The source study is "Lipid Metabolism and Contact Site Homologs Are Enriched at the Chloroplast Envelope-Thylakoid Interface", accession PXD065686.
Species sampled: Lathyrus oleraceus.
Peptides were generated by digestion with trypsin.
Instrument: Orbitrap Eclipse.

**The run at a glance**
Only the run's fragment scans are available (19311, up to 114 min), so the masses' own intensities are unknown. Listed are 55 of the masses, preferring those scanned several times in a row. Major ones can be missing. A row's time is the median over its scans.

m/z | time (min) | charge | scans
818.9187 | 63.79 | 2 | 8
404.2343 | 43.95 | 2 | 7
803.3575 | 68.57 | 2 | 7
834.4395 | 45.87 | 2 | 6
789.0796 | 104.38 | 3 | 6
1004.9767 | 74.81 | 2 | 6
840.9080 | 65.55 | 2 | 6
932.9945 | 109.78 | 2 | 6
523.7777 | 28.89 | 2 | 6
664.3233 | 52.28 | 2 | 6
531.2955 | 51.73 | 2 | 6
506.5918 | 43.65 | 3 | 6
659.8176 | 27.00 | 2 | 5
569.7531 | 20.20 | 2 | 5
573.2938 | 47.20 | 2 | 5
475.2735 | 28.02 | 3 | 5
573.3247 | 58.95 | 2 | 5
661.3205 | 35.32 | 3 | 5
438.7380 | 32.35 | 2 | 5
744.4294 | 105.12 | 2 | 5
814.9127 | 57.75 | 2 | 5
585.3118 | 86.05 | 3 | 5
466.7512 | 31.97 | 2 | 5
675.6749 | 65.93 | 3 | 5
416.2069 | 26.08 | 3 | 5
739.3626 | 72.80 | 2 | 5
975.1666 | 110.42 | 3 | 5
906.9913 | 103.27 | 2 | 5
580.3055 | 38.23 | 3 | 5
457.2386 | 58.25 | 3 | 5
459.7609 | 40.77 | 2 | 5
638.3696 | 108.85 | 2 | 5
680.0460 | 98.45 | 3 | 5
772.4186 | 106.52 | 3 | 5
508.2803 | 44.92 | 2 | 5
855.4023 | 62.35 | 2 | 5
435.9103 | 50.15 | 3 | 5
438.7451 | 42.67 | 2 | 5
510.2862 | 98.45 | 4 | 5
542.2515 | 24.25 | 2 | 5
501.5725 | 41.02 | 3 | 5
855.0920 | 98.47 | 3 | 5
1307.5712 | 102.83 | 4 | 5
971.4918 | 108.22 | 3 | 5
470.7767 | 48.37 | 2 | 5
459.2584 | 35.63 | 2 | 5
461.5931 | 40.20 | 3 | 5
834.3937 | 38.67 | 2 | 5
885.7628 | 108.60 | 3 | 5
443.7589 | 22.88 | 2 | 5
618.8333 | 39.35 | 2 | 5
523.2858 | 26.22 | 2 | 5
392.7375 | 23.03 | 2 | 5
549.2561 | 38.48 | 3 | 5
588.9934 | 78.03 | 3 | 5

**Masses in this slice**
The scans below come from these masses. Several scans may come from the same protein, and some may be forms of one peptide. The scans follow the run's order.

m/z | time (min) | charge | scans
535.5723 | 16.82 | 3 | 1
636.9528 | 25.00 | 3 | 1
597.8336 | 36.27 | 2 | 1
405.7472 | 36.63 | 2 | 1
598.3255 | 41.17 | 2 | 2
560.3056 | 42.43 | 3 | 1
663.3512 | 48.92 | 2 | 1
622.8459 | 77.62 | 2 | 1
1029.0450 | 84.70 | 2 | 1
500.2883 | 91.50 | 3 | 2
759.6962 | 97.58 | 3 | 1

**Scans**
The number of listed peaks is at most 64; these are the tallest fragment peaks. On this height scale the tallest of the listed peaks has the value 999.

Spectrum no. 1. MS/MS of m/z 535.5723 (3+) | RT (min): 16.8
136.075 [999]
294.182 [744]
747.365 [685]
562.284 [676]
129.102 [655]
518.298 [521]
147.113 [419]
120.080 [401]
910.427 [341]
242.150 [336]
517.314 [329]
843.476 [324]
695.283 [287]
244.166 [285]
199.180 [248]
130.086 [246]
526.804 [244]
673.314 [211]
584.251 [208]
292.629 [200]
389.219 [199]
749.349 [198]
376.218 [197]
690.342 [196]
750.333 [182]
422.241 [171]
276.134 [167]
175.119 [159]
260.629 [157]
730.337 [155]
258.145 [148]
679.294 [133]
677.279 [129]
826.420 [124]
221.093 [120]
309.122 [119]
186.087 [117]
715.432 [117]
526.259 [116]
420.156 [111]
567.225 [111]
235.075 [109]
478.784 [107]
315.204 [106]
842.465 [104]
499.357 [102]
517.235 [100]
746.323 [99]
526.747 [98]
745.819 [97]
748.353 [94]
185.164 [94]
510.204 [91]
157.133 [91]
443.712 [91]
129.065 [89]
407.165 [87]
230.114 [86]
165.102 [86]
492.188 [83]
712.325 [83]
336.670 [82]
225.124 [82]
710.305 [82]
Marked peaks: 147.113 (y1+ +K) | 376.218 (y3+ +TQ) | 562.284 (y5+ +GE) | 690.342 (y6+ +Q) | 747.365 (y7+ +G) | 910.427 (y8+ +Y) | 276.134 (b2+ +FQ) | 510.204 (b4+ +SM(ox)) | 567.225 (b5+ +G) | 695.283 (b6+ +Q) | 129.102 (y1-H2O+) | 130.086 (y1-NH3+) | 258.145 (y2-NH3+) | 673.314 (y6-NH3+) | 336.670 (y6-H2O++) | 730.337 (y7-NH3+) | 492.188 (b4-H2O+) | 677.279 (b6-H2O+) | 186.087 (internal-GQ) | 221.093 (internal-YG) | 230.114 (internal-TQ) | 235.075 (internal-SM(ox)) | 420.156 (internal-QSM(ox)G) | 120.080 (immonium F) | 136.075 (immonium Y)
Potential peptides:
* FQSM(ox)GQYGQGETQK: almost certain, 99%
From: LOW protein: ammonium transporter 1-like protein (KIW84_063833, A0A9D4WAY2)

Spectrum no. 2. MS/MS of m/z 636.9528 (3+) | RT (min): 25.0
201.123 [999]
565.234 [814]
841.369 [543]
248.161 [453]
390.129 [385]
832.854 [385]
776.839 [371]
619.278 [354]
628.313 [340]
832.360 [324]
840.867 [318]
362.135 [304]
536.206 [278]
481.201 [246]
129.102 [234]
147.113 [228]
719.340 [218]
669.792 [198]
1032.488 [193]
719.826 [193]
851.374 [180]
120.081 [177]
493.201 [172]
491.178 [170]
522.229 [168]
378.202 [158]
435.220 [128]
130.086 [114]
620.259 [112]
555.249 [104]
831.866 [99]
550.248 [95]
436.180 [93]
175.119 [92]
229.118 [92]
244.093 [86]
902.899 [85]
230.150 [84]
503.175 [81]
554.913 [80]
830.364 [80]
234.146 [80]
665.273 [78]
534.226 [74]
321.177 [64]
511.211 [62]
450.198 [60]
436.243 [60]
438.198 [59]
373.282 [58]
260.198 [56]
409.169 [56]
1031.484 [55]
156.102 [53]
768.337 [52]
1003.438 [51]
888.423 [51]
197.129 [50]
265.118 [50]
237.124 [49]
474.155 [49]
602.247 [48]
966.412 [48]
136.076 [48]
Marked peaks: 147.113 (y1+ +K) | 234.146 (y2+ +S) | 321.177 (y3+ +S) | 435.220 (y4+ +N) | 550.248 (y5+ +D) | 665.273 (y6+ +D) | 851.374 (y8+ +SV) | 669.792 (y12++) | 776.839 (y14++ +DV) | 840.867 (y15++ +Q) | 229.118 (b2+ +DI) | 129.102 (y1-H2O+) | 130.086 (y1-NH3+) | 831.866 (y15-H2O++) | 832.360 (y15-NH3++) | 201.123 (a2+) | 832.854 (y15-NH3++ 13C) | 841.369 (y15++ 13C)
Potential peptides:
* DIQDVSERN(deam)SVDDNSSK: almost certain, 98%
From: GDT1 family protein (KIW84_061298, A0A9D4W3E5)

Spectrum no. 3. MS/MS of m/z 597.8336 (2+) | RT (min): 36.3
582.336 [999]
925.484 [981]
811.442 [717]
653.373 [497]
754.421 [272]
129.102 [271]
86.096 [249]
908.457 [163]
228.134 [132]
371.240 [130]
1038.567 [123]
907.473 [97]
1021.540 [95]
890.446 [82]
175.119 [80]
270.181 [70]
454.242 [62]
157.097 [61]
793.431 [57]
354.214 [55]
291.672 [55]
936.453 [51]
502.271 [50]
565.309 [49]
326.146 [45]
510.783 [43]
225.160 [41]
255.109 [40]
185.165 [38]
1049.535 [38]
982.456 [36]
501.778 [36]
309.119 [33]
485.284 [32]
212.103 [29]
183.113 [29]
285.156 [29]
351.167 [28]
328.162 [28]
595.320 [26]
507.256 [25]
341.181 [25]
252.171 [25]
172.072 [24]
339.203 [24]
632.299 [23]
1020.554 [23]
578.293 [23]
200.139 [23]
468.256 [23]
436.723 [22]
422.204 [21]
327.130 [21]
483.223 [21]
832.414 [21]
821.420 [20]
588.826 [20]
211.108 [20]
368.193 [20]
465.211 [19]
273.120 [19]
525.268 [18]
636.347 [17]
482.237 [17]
Marked peaks: 175.119 (y1+ +R) | 371.240 (y3+ +PV) | 485.284 (y4+ +N) | 582.336 (y5+ +P) | 653.373 (y6+ +A) | 754.421 (y7+ +T) | 811.442 (y8+ +G) | 925.484 (y9+ +N) | 1038.567 (y10+ +I) | 157.097 (b2+ +GV) | 270.181 (b3+ +I) | 1020.554 (b11+) | 354.214 (y3-NH3+) | 468.256 (y4-NH3+) | 565.309 (y5-NH3+) | 636.347 (y6-NH3+) | 793.431 (y8-H2O+) | 907.473 (y9-H2O+) | 908.457 (y9-NH3+) | 454.242 (y9-H2O++) | 1021.540 (y10-NH3+) | 510.783 (y10-H2O++) | 252.171 (b3-H2O+) | 525.268 (b6-NH3+) | 595.320 (b7-H2O+) | 129.102 (a2+) | 588.826 (prec-H2O++) | 172.072 (internal-NG) | 200.139 (internal-IN-CO) | 212.103 (internal-PN) | 228.134 (internal-IN) | 255.109 (internal-NGT-H2O) | 273.120 (internal-NGT) | 285.156 (internal-ING) | 86.096 (immonium L/I)
Potential peptides:
* GVINGTAPNPVR: almost certain, 99%
From: Epimerase protein SDR39U1 chloroplastic (KIW84_074170, A0A9D4ZWI0)

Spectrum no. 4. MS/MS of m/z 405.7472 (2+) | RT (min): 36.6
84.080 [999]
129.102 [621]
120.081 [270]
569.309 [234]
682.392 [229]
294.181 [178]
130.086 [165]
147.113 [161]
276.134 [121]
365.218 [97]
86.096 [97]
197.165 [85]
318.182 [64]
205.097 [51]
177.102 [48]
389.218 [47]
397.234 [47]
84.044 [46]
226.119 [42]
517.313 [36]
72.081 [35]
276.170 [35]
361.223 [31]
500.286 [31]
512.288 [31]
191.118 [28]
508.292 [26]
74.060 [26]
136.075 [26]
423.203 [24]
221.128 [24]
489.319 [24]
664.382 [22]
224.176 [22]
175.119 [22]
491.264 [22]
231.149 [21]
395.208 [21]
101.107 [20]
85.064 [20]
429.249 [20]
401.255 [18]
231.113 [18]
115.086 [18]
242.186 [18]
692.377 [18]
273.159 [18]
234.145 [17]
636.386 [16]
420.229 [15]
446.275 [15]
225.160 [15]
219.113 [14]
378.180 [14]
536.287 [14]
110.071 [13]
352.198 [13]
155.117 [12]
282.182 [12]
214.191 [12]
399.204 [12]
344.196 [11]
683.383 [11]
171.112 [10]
Marked peaks: 147.113 (y1+ +K) | 294.181 (y2+ +F) | 365.218 (y3+ +A) | 512.288 (y4+ +F) | 569.309 (y5+ +G) | 682.392 (y6+ +L) | 242.186 (b2+ +KL) | 446.275 (b4+ +GF) | 517.313 (b5+ +A) | 664.382 (b6+ +F) | 129.102 (y1-H2O+) | 130.086 (y1-NH3+) | 276.170 (y2-H2O+) | 224.176 (b2-H2O+) | 225.160 (b2-NH3+) | 282.182 (b3-NH3+) | 429.249 (b4-NH3+) | 500.286 (b5-NH3+) | 101.107 (a1+) | 214.191 (a2+) | 489.319 (a5+) | 636.386 (a6+) | 397.234 (prec-NH3++) | 276.134 (internal-GFA) | 318.182 (internal-LGF) | 389.218 (internal-LGFA) | 423.203 (internal-GFAF) | 84.080 (immonium K-NH3) | 86.096 (immonium L/I) | 120.081 (immonium F)
Potential peptides:
* KLGFAFK: almost certain, 99%
From: Epimerase protein SDR39U1 chloroplastic (KIW84_074170, A0A9D4ZWI0)

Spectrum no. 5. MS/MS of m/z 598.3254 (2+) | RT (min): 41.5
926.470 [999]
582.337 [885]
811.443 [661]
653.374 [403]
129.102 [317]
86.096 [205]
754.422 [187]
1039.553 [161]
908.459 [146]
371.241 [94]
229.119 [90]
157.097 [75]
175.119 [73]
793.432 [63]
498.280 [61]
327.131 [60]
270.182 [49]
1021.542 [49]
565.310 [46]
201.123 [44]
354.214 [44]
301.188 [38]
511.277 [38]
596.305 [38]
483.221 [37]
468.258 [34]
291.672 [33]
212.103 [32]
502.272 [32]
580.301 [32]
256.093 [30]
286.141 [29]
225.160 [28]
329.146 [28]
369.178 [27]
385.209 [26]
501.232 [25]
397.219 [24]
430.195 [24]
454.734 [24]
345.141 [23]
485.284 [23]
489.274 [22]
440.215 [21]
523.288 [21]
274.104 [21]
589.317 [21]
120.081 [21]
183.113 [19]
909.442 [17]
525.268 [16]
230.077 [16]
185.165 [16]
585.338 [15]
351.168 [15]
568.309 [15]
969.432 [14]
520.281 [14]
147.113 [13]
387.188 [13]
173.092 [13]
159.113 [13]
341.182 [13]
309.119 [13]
Compared with scan 3, this peptide measures about 0.98 Da heavier. Recurring here: scan 3's b3+, y1+, y3+, y4+, y5+, y6+, y7+ and y8+. Moved by the same mass: that scan's b11+ to 1021.542, y9+ to 926.470, y10+ to 1039.553.
Marked peaks: 175.119 (y1+ +R) | 371.241 (y3+ +PV) | 485.284 (y4+ +N) | 582.337 (y5+ +P) | 653.374 (y6+ +A) | 754.422 (y7+ +T) | 811.443 (y8+ +G) | 926.470 (y9+ +N(deam)) | 1039.553 (y10+ +I) | 520.281 (y10++) | 157.097 (b2+ +GV) | 270.182 (b3+ +I) | 385.209 (b4+ +N(deam)) | 1021.542 (b11+) | 354.214 (y3-NH3+) | 468.258 (y4-NH3+) | 565.310 (y5-NH3+) | 793.432 (y8-H2O+) | 397.219 (y8-H2O++) | 908.459 (y9-H2O+) | 909.442 (y9-NH3+) | 454.734 (y9-H2O++) | 511.277 (y10-H2O++) | 525.268 (b6-H2O+) | 596.305 (b7-H2O+) | 129.102 (a2+) | 589.317 (prec-H2O++) | 173.092 (internal-TA) | 201.123 (internal-IN(deam)-CO) | 212.103 (internal-PN) | 229.119 (internal-IN(deam)) | 256.093 (internal-N(deam)GT-H2O) | 274.104 (internal-N(deam)GT) | 286.141 (internal-IN(deam)G) | 345.141 (internal-N(deam)GTA) | 387.188 (internal-IN(deam)GT) | 86.096 (immonium L/I)
Potential peptides:
* GVIN(deam)GTAPNPVR: almost certain, 99%
From: Epimerase protein SDR39U1 chloroplastic (KIW84_074170, A0A9D4ZWI0)

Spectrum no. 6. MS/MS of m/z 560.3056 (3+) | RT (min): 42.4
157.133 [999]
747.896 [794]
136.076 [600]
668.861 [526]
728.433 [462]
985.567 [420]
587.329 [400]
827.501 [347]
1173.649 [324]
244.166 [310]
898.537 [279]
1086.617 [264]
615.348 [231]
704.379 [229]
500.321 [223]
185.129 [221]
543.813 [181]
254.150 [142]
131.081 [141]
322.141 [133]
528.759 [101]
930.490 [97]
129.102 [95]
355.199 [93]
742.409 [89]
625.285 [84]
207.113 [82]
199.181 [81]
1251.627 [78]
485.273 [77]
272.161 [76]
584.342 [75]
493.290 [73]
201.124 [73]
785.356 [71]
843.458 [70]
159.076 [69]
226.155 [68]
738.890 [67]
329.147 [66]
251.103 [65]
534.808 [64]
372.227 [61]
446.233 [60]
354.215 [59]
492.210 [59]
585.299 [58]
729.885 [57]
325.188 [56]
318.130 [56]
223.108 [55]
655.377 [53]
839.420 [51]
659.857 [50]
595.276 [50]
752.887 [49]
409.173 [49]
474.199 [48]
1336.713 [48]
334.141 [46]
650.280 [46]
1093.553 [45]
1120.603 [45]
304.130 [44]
Marked peaks: 244.166 (y2+ +PK) | 372.227 (y3+ +Q) | 500.321 (y4+ +K) | 615.348 (y5+ +D) | 728.433 (y6+ +I) | 827.501 (y7+ +V) | 898.537 (y8+ +A) | 985.567 (y9+ +S) | 493.290 (y9++) | 1086.617 (y10+ +T) | 543.813 (y10++) | 1173.649 (y11+ +S) | 587.329 (y11++) | 1336.713 (y12+ +Y) | 668.861 (y12++) | 704.379 (y13++ +A) | 747.896 (y14++ +S) | 185.129 (b2+ +AL) | 272.161 (b3+ +S) | 129.102 (y1-H2O+) | 226.155 (y2-H2O+) | 354.215 (y3-H2O+) | 355.199 (y3-NH3+) | 534.808 (y10-H2O++) | 659.857 (y12-H2O++) | 738.890 (y14-H2O++) | 254.150 (b3-H2O+) | 325.188 (b4-H2O+) | 157.133 (a2+) | 131.081 (internal-SA-CO) | 159.076 (internal-SA) | 201.124 (internal-LS) | 223.108 (internal-YS-CO) | 251.103 (internal-YS) | 304.130 (internal-SAY-H2O) | 322.141 (internal-SAY) | 409.173 (internal-SAYS) | 485.273 (internal-IDKQ) | 136.076 (immonium Y)
Potential peptides:
* ALSAYSTSAVIDKQPK: almost certain, 99%
From: LOW protein: ammonium transporter 1-like protein (KIW84_063833, A0A9D4WAY2)

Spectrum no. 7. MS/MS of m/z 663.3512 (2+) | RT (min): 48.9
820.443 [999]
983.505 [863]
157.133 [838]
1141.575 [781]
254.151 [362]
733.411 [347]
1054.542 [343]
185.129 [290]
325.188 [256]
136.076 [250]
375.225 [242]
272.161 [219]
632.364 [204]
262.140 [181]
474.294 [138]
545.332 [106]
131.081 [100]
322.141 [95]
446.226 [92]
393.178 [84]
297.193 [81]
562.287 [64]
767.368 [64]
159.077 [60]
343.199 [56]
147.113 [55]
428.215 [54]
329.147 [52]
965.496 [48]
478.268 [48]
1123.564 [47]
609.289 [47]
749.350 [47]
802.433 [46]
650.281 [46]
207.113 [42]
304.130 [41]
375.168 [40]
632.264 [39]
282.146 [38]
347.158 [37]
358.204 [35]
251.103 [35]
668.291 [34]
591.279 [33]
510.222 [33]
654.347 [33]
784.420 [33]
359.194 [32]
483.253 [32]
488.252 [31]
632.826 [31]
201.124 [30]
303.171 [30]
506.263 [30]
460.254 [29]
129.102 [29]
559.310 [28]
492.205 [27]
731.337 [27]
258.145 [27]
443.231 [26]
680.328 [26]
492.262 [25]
Compared with scan 6, this peptide measures about 353.21 Da lighter. The peaks in common include scan 6's b2+ and b3+. Shifted by that mass: that scan's y4+ to 147.113 (y1+ here), y5+ to 262.140 (y2+ here), y6+ to 375.225 (y3+ here), y7+ to 474.294 (y4+ here), y8+ to 545.332 (y5+ here).
Marked peaks: 147.113 (y1+ +K) | 262.140 (y2+ +D) | 375.225 (y3+ +I) | 474.294 (y4+ +V) | 545.332 (y5+ +A) | 632.364 (y6+ +S) | 733.411 (y7+ +T) | 820.443 (y8+ +S) | 983.505 (y9+ +Y) | 492.262 (y9++) | 1054.542 (y10+ +A) | 1141.575 (y11+ +S) | 185.129 (b2+ +AL) | 272.161 (b3+ +S) | 343.199 (b4+ +A) | 506.263 (b5+ +Y) | 129.102 (y1-H2O+) | 802.433 (y8-H2O+) | 965.496 (y9-H2O+) | 483.253 (y9-H2O++) | 1123.564 (y11-H2O+) | 562.287 (y11-H2O++) | 254.151 (b3-H2O+) | 325.188 (b4-H2O+) | 488.252 (b5-H2O+) | 157.133 (a2+) | 478.268 (a5+) | 654.347 (prec-H2O++) | 131.081 (internal-SA-CO) | 159.077 (internal-SA) | 201.124 (internal-LS) | 251.103 (internal-YS) | 258.145 (internal-SAV) | 304.130 (internal-SAY-H2O) | 322.141 (internal-SAY) | 347.158 (internal-STSA) | 359.194 (internal-TSAV) | 136.076 (immonium Y)
Potential peptides:
* ALSAYSTSAVIDK: almost certain, 99%
From: LOW protein: ammonium transporter 1-like protein (KIW84_063833, A0A9D4WAY2)

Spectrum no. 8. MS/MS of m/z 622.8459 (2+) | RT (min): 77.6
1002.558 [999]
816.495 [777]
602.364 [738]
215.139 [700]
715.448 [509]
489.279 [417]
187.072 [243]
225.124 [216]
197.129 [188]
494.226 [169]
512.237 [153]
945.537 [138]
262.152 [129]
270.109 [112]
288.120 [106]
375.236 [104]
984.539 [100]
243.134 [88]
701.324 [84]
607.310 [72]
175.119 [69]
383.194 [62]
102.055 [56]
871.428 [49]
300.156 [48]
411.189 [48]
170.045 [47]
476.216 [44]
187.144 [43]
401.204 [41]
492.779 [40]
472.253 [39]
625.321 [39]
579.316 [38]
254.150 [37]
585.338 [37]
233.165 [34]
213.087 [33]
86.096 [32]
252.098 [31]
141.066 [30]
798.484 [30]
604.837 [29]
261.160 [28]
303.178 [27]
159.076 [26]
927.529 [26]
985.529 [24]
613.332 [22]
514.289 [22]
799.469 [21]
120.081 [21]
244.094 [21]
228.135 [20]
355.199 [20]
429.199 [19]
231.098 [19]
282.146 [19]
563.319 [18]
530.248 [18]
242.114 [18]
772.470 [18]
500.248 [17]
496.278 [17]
Marked peaks: 175.119 (y1+ +R) | 262.152 (y2+ +S) | 375.236 (y3+ +L) | 489.279 (y4+ +N) | 602.364 (y5+ +L) | 715.448 (y6+ +L) | 816.495 (y7+ +T) | 945.537 (y8+ +E) | 1002.558 (y9+ +G) | 243.134 (b2+ +EL) | 300.156 (b3+ +G) | 429.199 (b4+ +E) | 530.248 (b5+ +T) | 472.253 (y4-NH3+) | 585.338 (y5-NH3+) | 798.484 (y7-H2O+) | 799.469 (y7-NH3+) | 927.529 (y8-H2O+) | 985.529 (y9-NH3+) | 492.779 (y9-H2O++) | 225.124 (b2-H2O+) | 282.146 (b3-H2O+) | 411.189 (b4-H2O+) | 512.237 (b5-H2O+) | 625.321 (b6-H2O+) | 102.055 (a1+) | 215.139 (a2+) | 401.204 (a4+) | 159.076 (internal-GE-CO) | 187.072 (internal-GE) | 213.087 (internal-ET-H2O) | 228.135 (internal-LN) | 231.098 (internal-ET) | 270.109 (internal-GET-H2O) | 288.120 (internal-GET) | 86.096 (immonium L/I)
Potential peptides:
* ELGETLLNLSR: almost certain, 99%
From: LOW protein: ammonium transporter 1-like protein (KIW84_063833, A0A9D4WAY2)

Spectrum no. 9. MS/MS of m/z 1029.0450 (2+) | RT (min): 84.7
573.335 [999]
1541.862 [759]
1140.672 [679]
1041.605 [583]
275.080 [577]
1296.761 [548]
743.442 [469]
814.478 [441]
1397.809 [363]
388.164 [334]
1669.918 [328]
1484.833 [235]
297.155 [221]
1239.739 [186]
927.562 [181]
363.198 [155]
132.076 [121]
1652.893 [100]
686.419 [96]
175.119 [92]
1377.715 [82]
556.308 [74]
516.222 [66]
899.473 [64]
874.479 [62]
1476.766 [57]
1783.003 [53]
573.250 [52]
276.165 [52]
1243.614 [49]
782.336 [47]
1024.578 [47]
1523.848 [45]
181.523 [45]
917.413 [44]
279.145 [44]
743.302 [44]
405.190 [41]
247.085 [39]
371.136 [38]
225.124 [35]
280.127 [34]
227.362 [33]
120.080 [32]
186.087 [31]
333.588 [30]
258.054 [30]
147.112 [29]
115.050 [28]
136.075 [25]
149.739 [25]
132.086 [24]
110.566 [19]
Marked peaks: 175.119 (y1+ +R) | 276.165 (y2+ +T) | 363.198 (y3+ +S) | 573.335 (y5+ +PI) | 686.419 (y6+ +L) | 743.442 (y7+ +G) | 814.478 (y8+ +A) | 927.562 (y9+ +L) | 1041.605 (y10+ +N) | 1140.672 (y11+ +V) | 1239.739 (y12+ +V) | 1296.761 (y13+ +G) | 1397.809 (y14+ +T) | 1484.833 (y15+ +S) | 1541.862 (y16+ +G) | 1669.918 (y17+ +Q) | 1783.003 (y18+ +I) | 275.080 (b2+ +NC(cam)) | 388.164 (b3+ +I) | 516.222 (b4+ +Q) | 573.250 (b5+ +G) | 917.413 (b9+) | 1243.614 (b12+ +VNL) | 556.308 (y5-NH3+) | 1024.578 (y10-NH3+) | 1523.848 (y16-H2O+) | 1652.893 (y17-NH3+) | 258.054 (b2-NH3+) | 371.136 (b3-NH3+) | 247.085 (a2+) | 186.087 (internal-QG)
Potential peptides:
* NC(cam)IQGSTGVVNLAGLPISTR: almost certain, 99%
From: Epimerase protein SDR39U1 chloroplastic (KIW84_074170, A0A9D4ZWI0)

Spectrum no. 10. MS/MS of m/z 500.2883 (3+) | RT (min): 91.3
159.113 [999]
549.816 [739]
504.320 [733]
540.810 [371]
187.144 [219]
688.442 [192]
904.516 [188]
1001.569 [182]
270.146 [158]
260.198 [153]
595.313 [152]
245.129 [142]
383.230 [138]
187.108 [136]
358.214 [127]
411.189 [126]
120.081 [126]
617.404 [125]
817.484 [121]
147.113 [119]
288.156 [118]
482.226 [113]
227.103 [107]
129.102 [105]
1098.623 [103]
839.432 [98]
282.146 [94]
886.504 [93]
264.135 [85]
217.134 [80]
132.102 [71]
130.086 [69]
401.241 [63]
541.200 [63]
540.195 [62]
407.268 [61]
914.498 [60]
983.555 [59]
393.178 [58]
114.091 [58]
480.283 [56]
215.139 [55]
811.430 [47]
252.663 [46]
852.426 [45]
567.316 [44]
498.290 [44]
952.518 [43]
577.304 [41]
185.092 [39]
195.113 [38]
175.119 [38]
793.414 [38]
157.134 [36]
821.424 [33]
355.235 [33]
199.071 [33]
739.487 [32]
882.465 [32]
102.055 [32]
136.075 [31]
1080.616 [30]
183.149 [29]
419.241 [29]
Marked peaks: 147.113 (y1+ +K) | 260.198 (y2+ +L) | 407.268 (y3+ +F) | 504.320 (y4+ +P) | 252.663 (y4++) | 617.404 (y5+ +L) | 688.442 (y6+ +A) | 817.484 (y7+ +E) | 904.516 (y8+ +S) | 1001.569 (y9+ +P) | 1098.623 (y10+ +P) | 549.816 (y10++) | 187.108 (b2+ +SV) | 288.156 (b3+ +T) | 401.241 (b4+ +L) | 498.290 (b5+ +P) | 882.465 (b9+) | 129.102 (y1-H2O+) | 130.086 (y1-NH3+) | 886.504 (y8-H2O+) | 983.555 (y9-H2O+) | 1080.616 (y10-H2O+) | 540.810 (y10-H2O++) | 270.146 (b3-H2O+) | 383.230 (b4-H2O+) | 480.283 (b5-H2O+) | 793.414 (b8-H2O+) | 159.113 (a2+) | 185.092 (internal-PS) | 187.144 (internal-TL-CO) | 195.113 (internal-PP) | 215.139 (internal-TL) | 217.134 (internal-PF-CO) | 245.129 (internal-PF) | 264.135 (internal-PPS-H2O) | 282.146 (internal-PPS) | 358.214 (internal-LPF) | 411.189 (internal-PPSE) | 482.226 (internal-PPSEA) | 595.313 (internal-PPSEAL) | 102.055 (immonium E) | 120.081 (immonium F)
Potential peptides:
* SVTLPPSEALPFLK: almost certain, 99%
From: Tic21 (Q09S70)

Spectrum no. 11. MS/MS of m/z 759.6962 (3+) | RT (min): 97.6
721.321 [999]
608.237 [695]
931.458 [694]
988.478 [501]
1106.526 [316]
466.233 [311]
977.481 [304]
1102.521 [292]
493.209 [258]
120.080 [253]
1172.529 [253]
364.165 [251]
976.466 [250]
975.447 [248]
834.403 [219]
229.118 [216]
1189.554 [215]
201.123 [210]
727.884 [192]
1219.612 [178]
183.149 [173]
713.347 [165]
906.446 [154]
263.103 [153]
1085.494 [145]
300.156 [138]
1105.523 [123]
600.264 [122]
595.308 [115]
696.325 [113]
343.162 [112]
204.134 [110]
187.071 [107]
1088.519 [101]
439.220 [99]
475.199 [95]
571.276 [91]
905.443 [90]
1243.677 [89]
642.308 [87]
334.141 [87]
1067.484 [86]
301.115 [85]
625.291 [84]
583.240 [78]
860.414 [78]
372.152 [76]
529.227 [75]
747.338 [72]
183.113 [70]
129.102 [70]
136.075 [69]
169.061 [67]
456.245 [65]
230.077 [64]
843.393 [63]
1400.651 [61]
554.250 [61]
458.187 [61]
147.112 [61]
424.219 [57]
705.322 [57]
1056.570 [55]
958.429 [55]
Marked peaks: 147.112 (y1+ +K) | 204.134 (y2+ +G) | 364.165 (y3+ +C(cam)) | 493.209 (y4+ +E) | 608.237 (y5+ +D) | 721.321 (y6+ +L) | 834.403 (y7+ +I) | 931.458 (y8+ +P) | 466.233 (y8++) | 988.478 (y9+ +G) | 1102.521 (y10+ +N) | 1189.554 (y11+ +S) | 229.118 (b2+ +LD) | 456.245 (b4+ +LN) | 571.276 (b5+ +D) | 642.308 (b6+ +A) | 713.347 (b7+ +A) | 860.414 (b8+ +F) | 975.447 (b9+ +D) | 1088.519 (b10+ +L) | 129.102 (y1-H2O+) | 475.199 (y4-H2O+) | 1085.494 (y10-NH3+) | 1172.529 (y11-NH3+) | 1400.651 (y13-NH3+) | 439.220 (b4-NH3+) | 554.250 (b5-NH3+) | 625.291 (b6-NH3+) | 696.325 (b7-NH3+) | 843.393 (b8-NH3+) | 201.123 (a2+) | 187.071 (internal-DA) | 230.077 (internal-ND) | 263.103 (internal-FD) | 301.115 (internal-NDA) | 334.141 (internal-AFD) | 343.162 (internal-DLN) | 372.152 (internal-NDAA) | 458.187 (internal-DLND) | 120.080 (immonium F)
Potential peptides:
* LDLNDAAFDLSNGPILDEC(cam)GK: almost certain, 99%
From: LOW protein: ammonium transporter 1-like protein (KIW84_063833, A0A9D4WAY2)

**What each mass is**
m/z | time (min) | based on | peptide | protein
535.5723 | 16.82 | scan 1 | FQSM(ox)GQYGQGETQK | LOW protein: ammonium transporter 1-like protein (A0A9D4WAY2)
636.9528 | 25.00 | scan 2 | DIQDVSERN(deam)SVDDNSSK | GDT1 family protein (A0A9D4W3E5)
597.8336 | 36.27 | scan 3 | GVINGTAPNPVR | Epimerase protein SDR39U1 chloroplastic (A0A9D4ZWI0)
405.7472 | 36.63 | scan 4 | KLGFAFK | Epimerase protein SDR39U1 chloroplastic (A0A9D4ZWI0)
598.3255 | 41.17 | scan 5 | GVIN(deam)GTAPNPVR | Epimerase protein SDR39U1 chloroplastic (A0A9D4ZWI0)
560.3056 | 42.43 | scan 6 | ALSAYSTSAVIDKQPK | LOW protein: ammonium transporter 1-like protein (A0A9D4WAY2)
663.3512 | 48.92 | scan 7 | ALSAYSTSAVIDK | LOW protein: ammonium transporter 1-like protein (A0A9D4WAY2)
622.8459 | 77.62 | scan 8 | ELGETLLNLSR | LOW protein: ammonium transporter 1-like protein (A0A9D4WAY2)
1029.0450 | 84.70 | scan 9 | NC(cam)IQGSTGVVNLAGLPISTR | Epimerase protein SDR39U1 chloroplastic (A0A9D4ZWI0)
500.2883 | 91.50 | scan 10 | SVTLPPSEALPFLK | Tic21 (Q09S70)
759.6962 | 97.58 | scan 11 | LDLNDAAFDLSNGPILDEC(cam)GK | LOW protein: ammonium transporter 1-like protein (A0A9D4WAY2)

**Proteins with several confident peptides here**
- Scans 1, 6, 7, 8 and 11: 5 peptides of LOW protein: ammonium transporter 1-like protein (KIW84_063833, A0A9D4WAY2). These scans cover residues 103-134, 177-190 and 201-216 of its 313 residues.
- Scans 3, 4, 5 and 9: 3 peptides of Epimerase protein SDR39U1 chloroplastic (KIW84_074170, A0A9D4ZWI0). These scans cover residues 106-125, 270-281 and 330-336 of its 349 residues.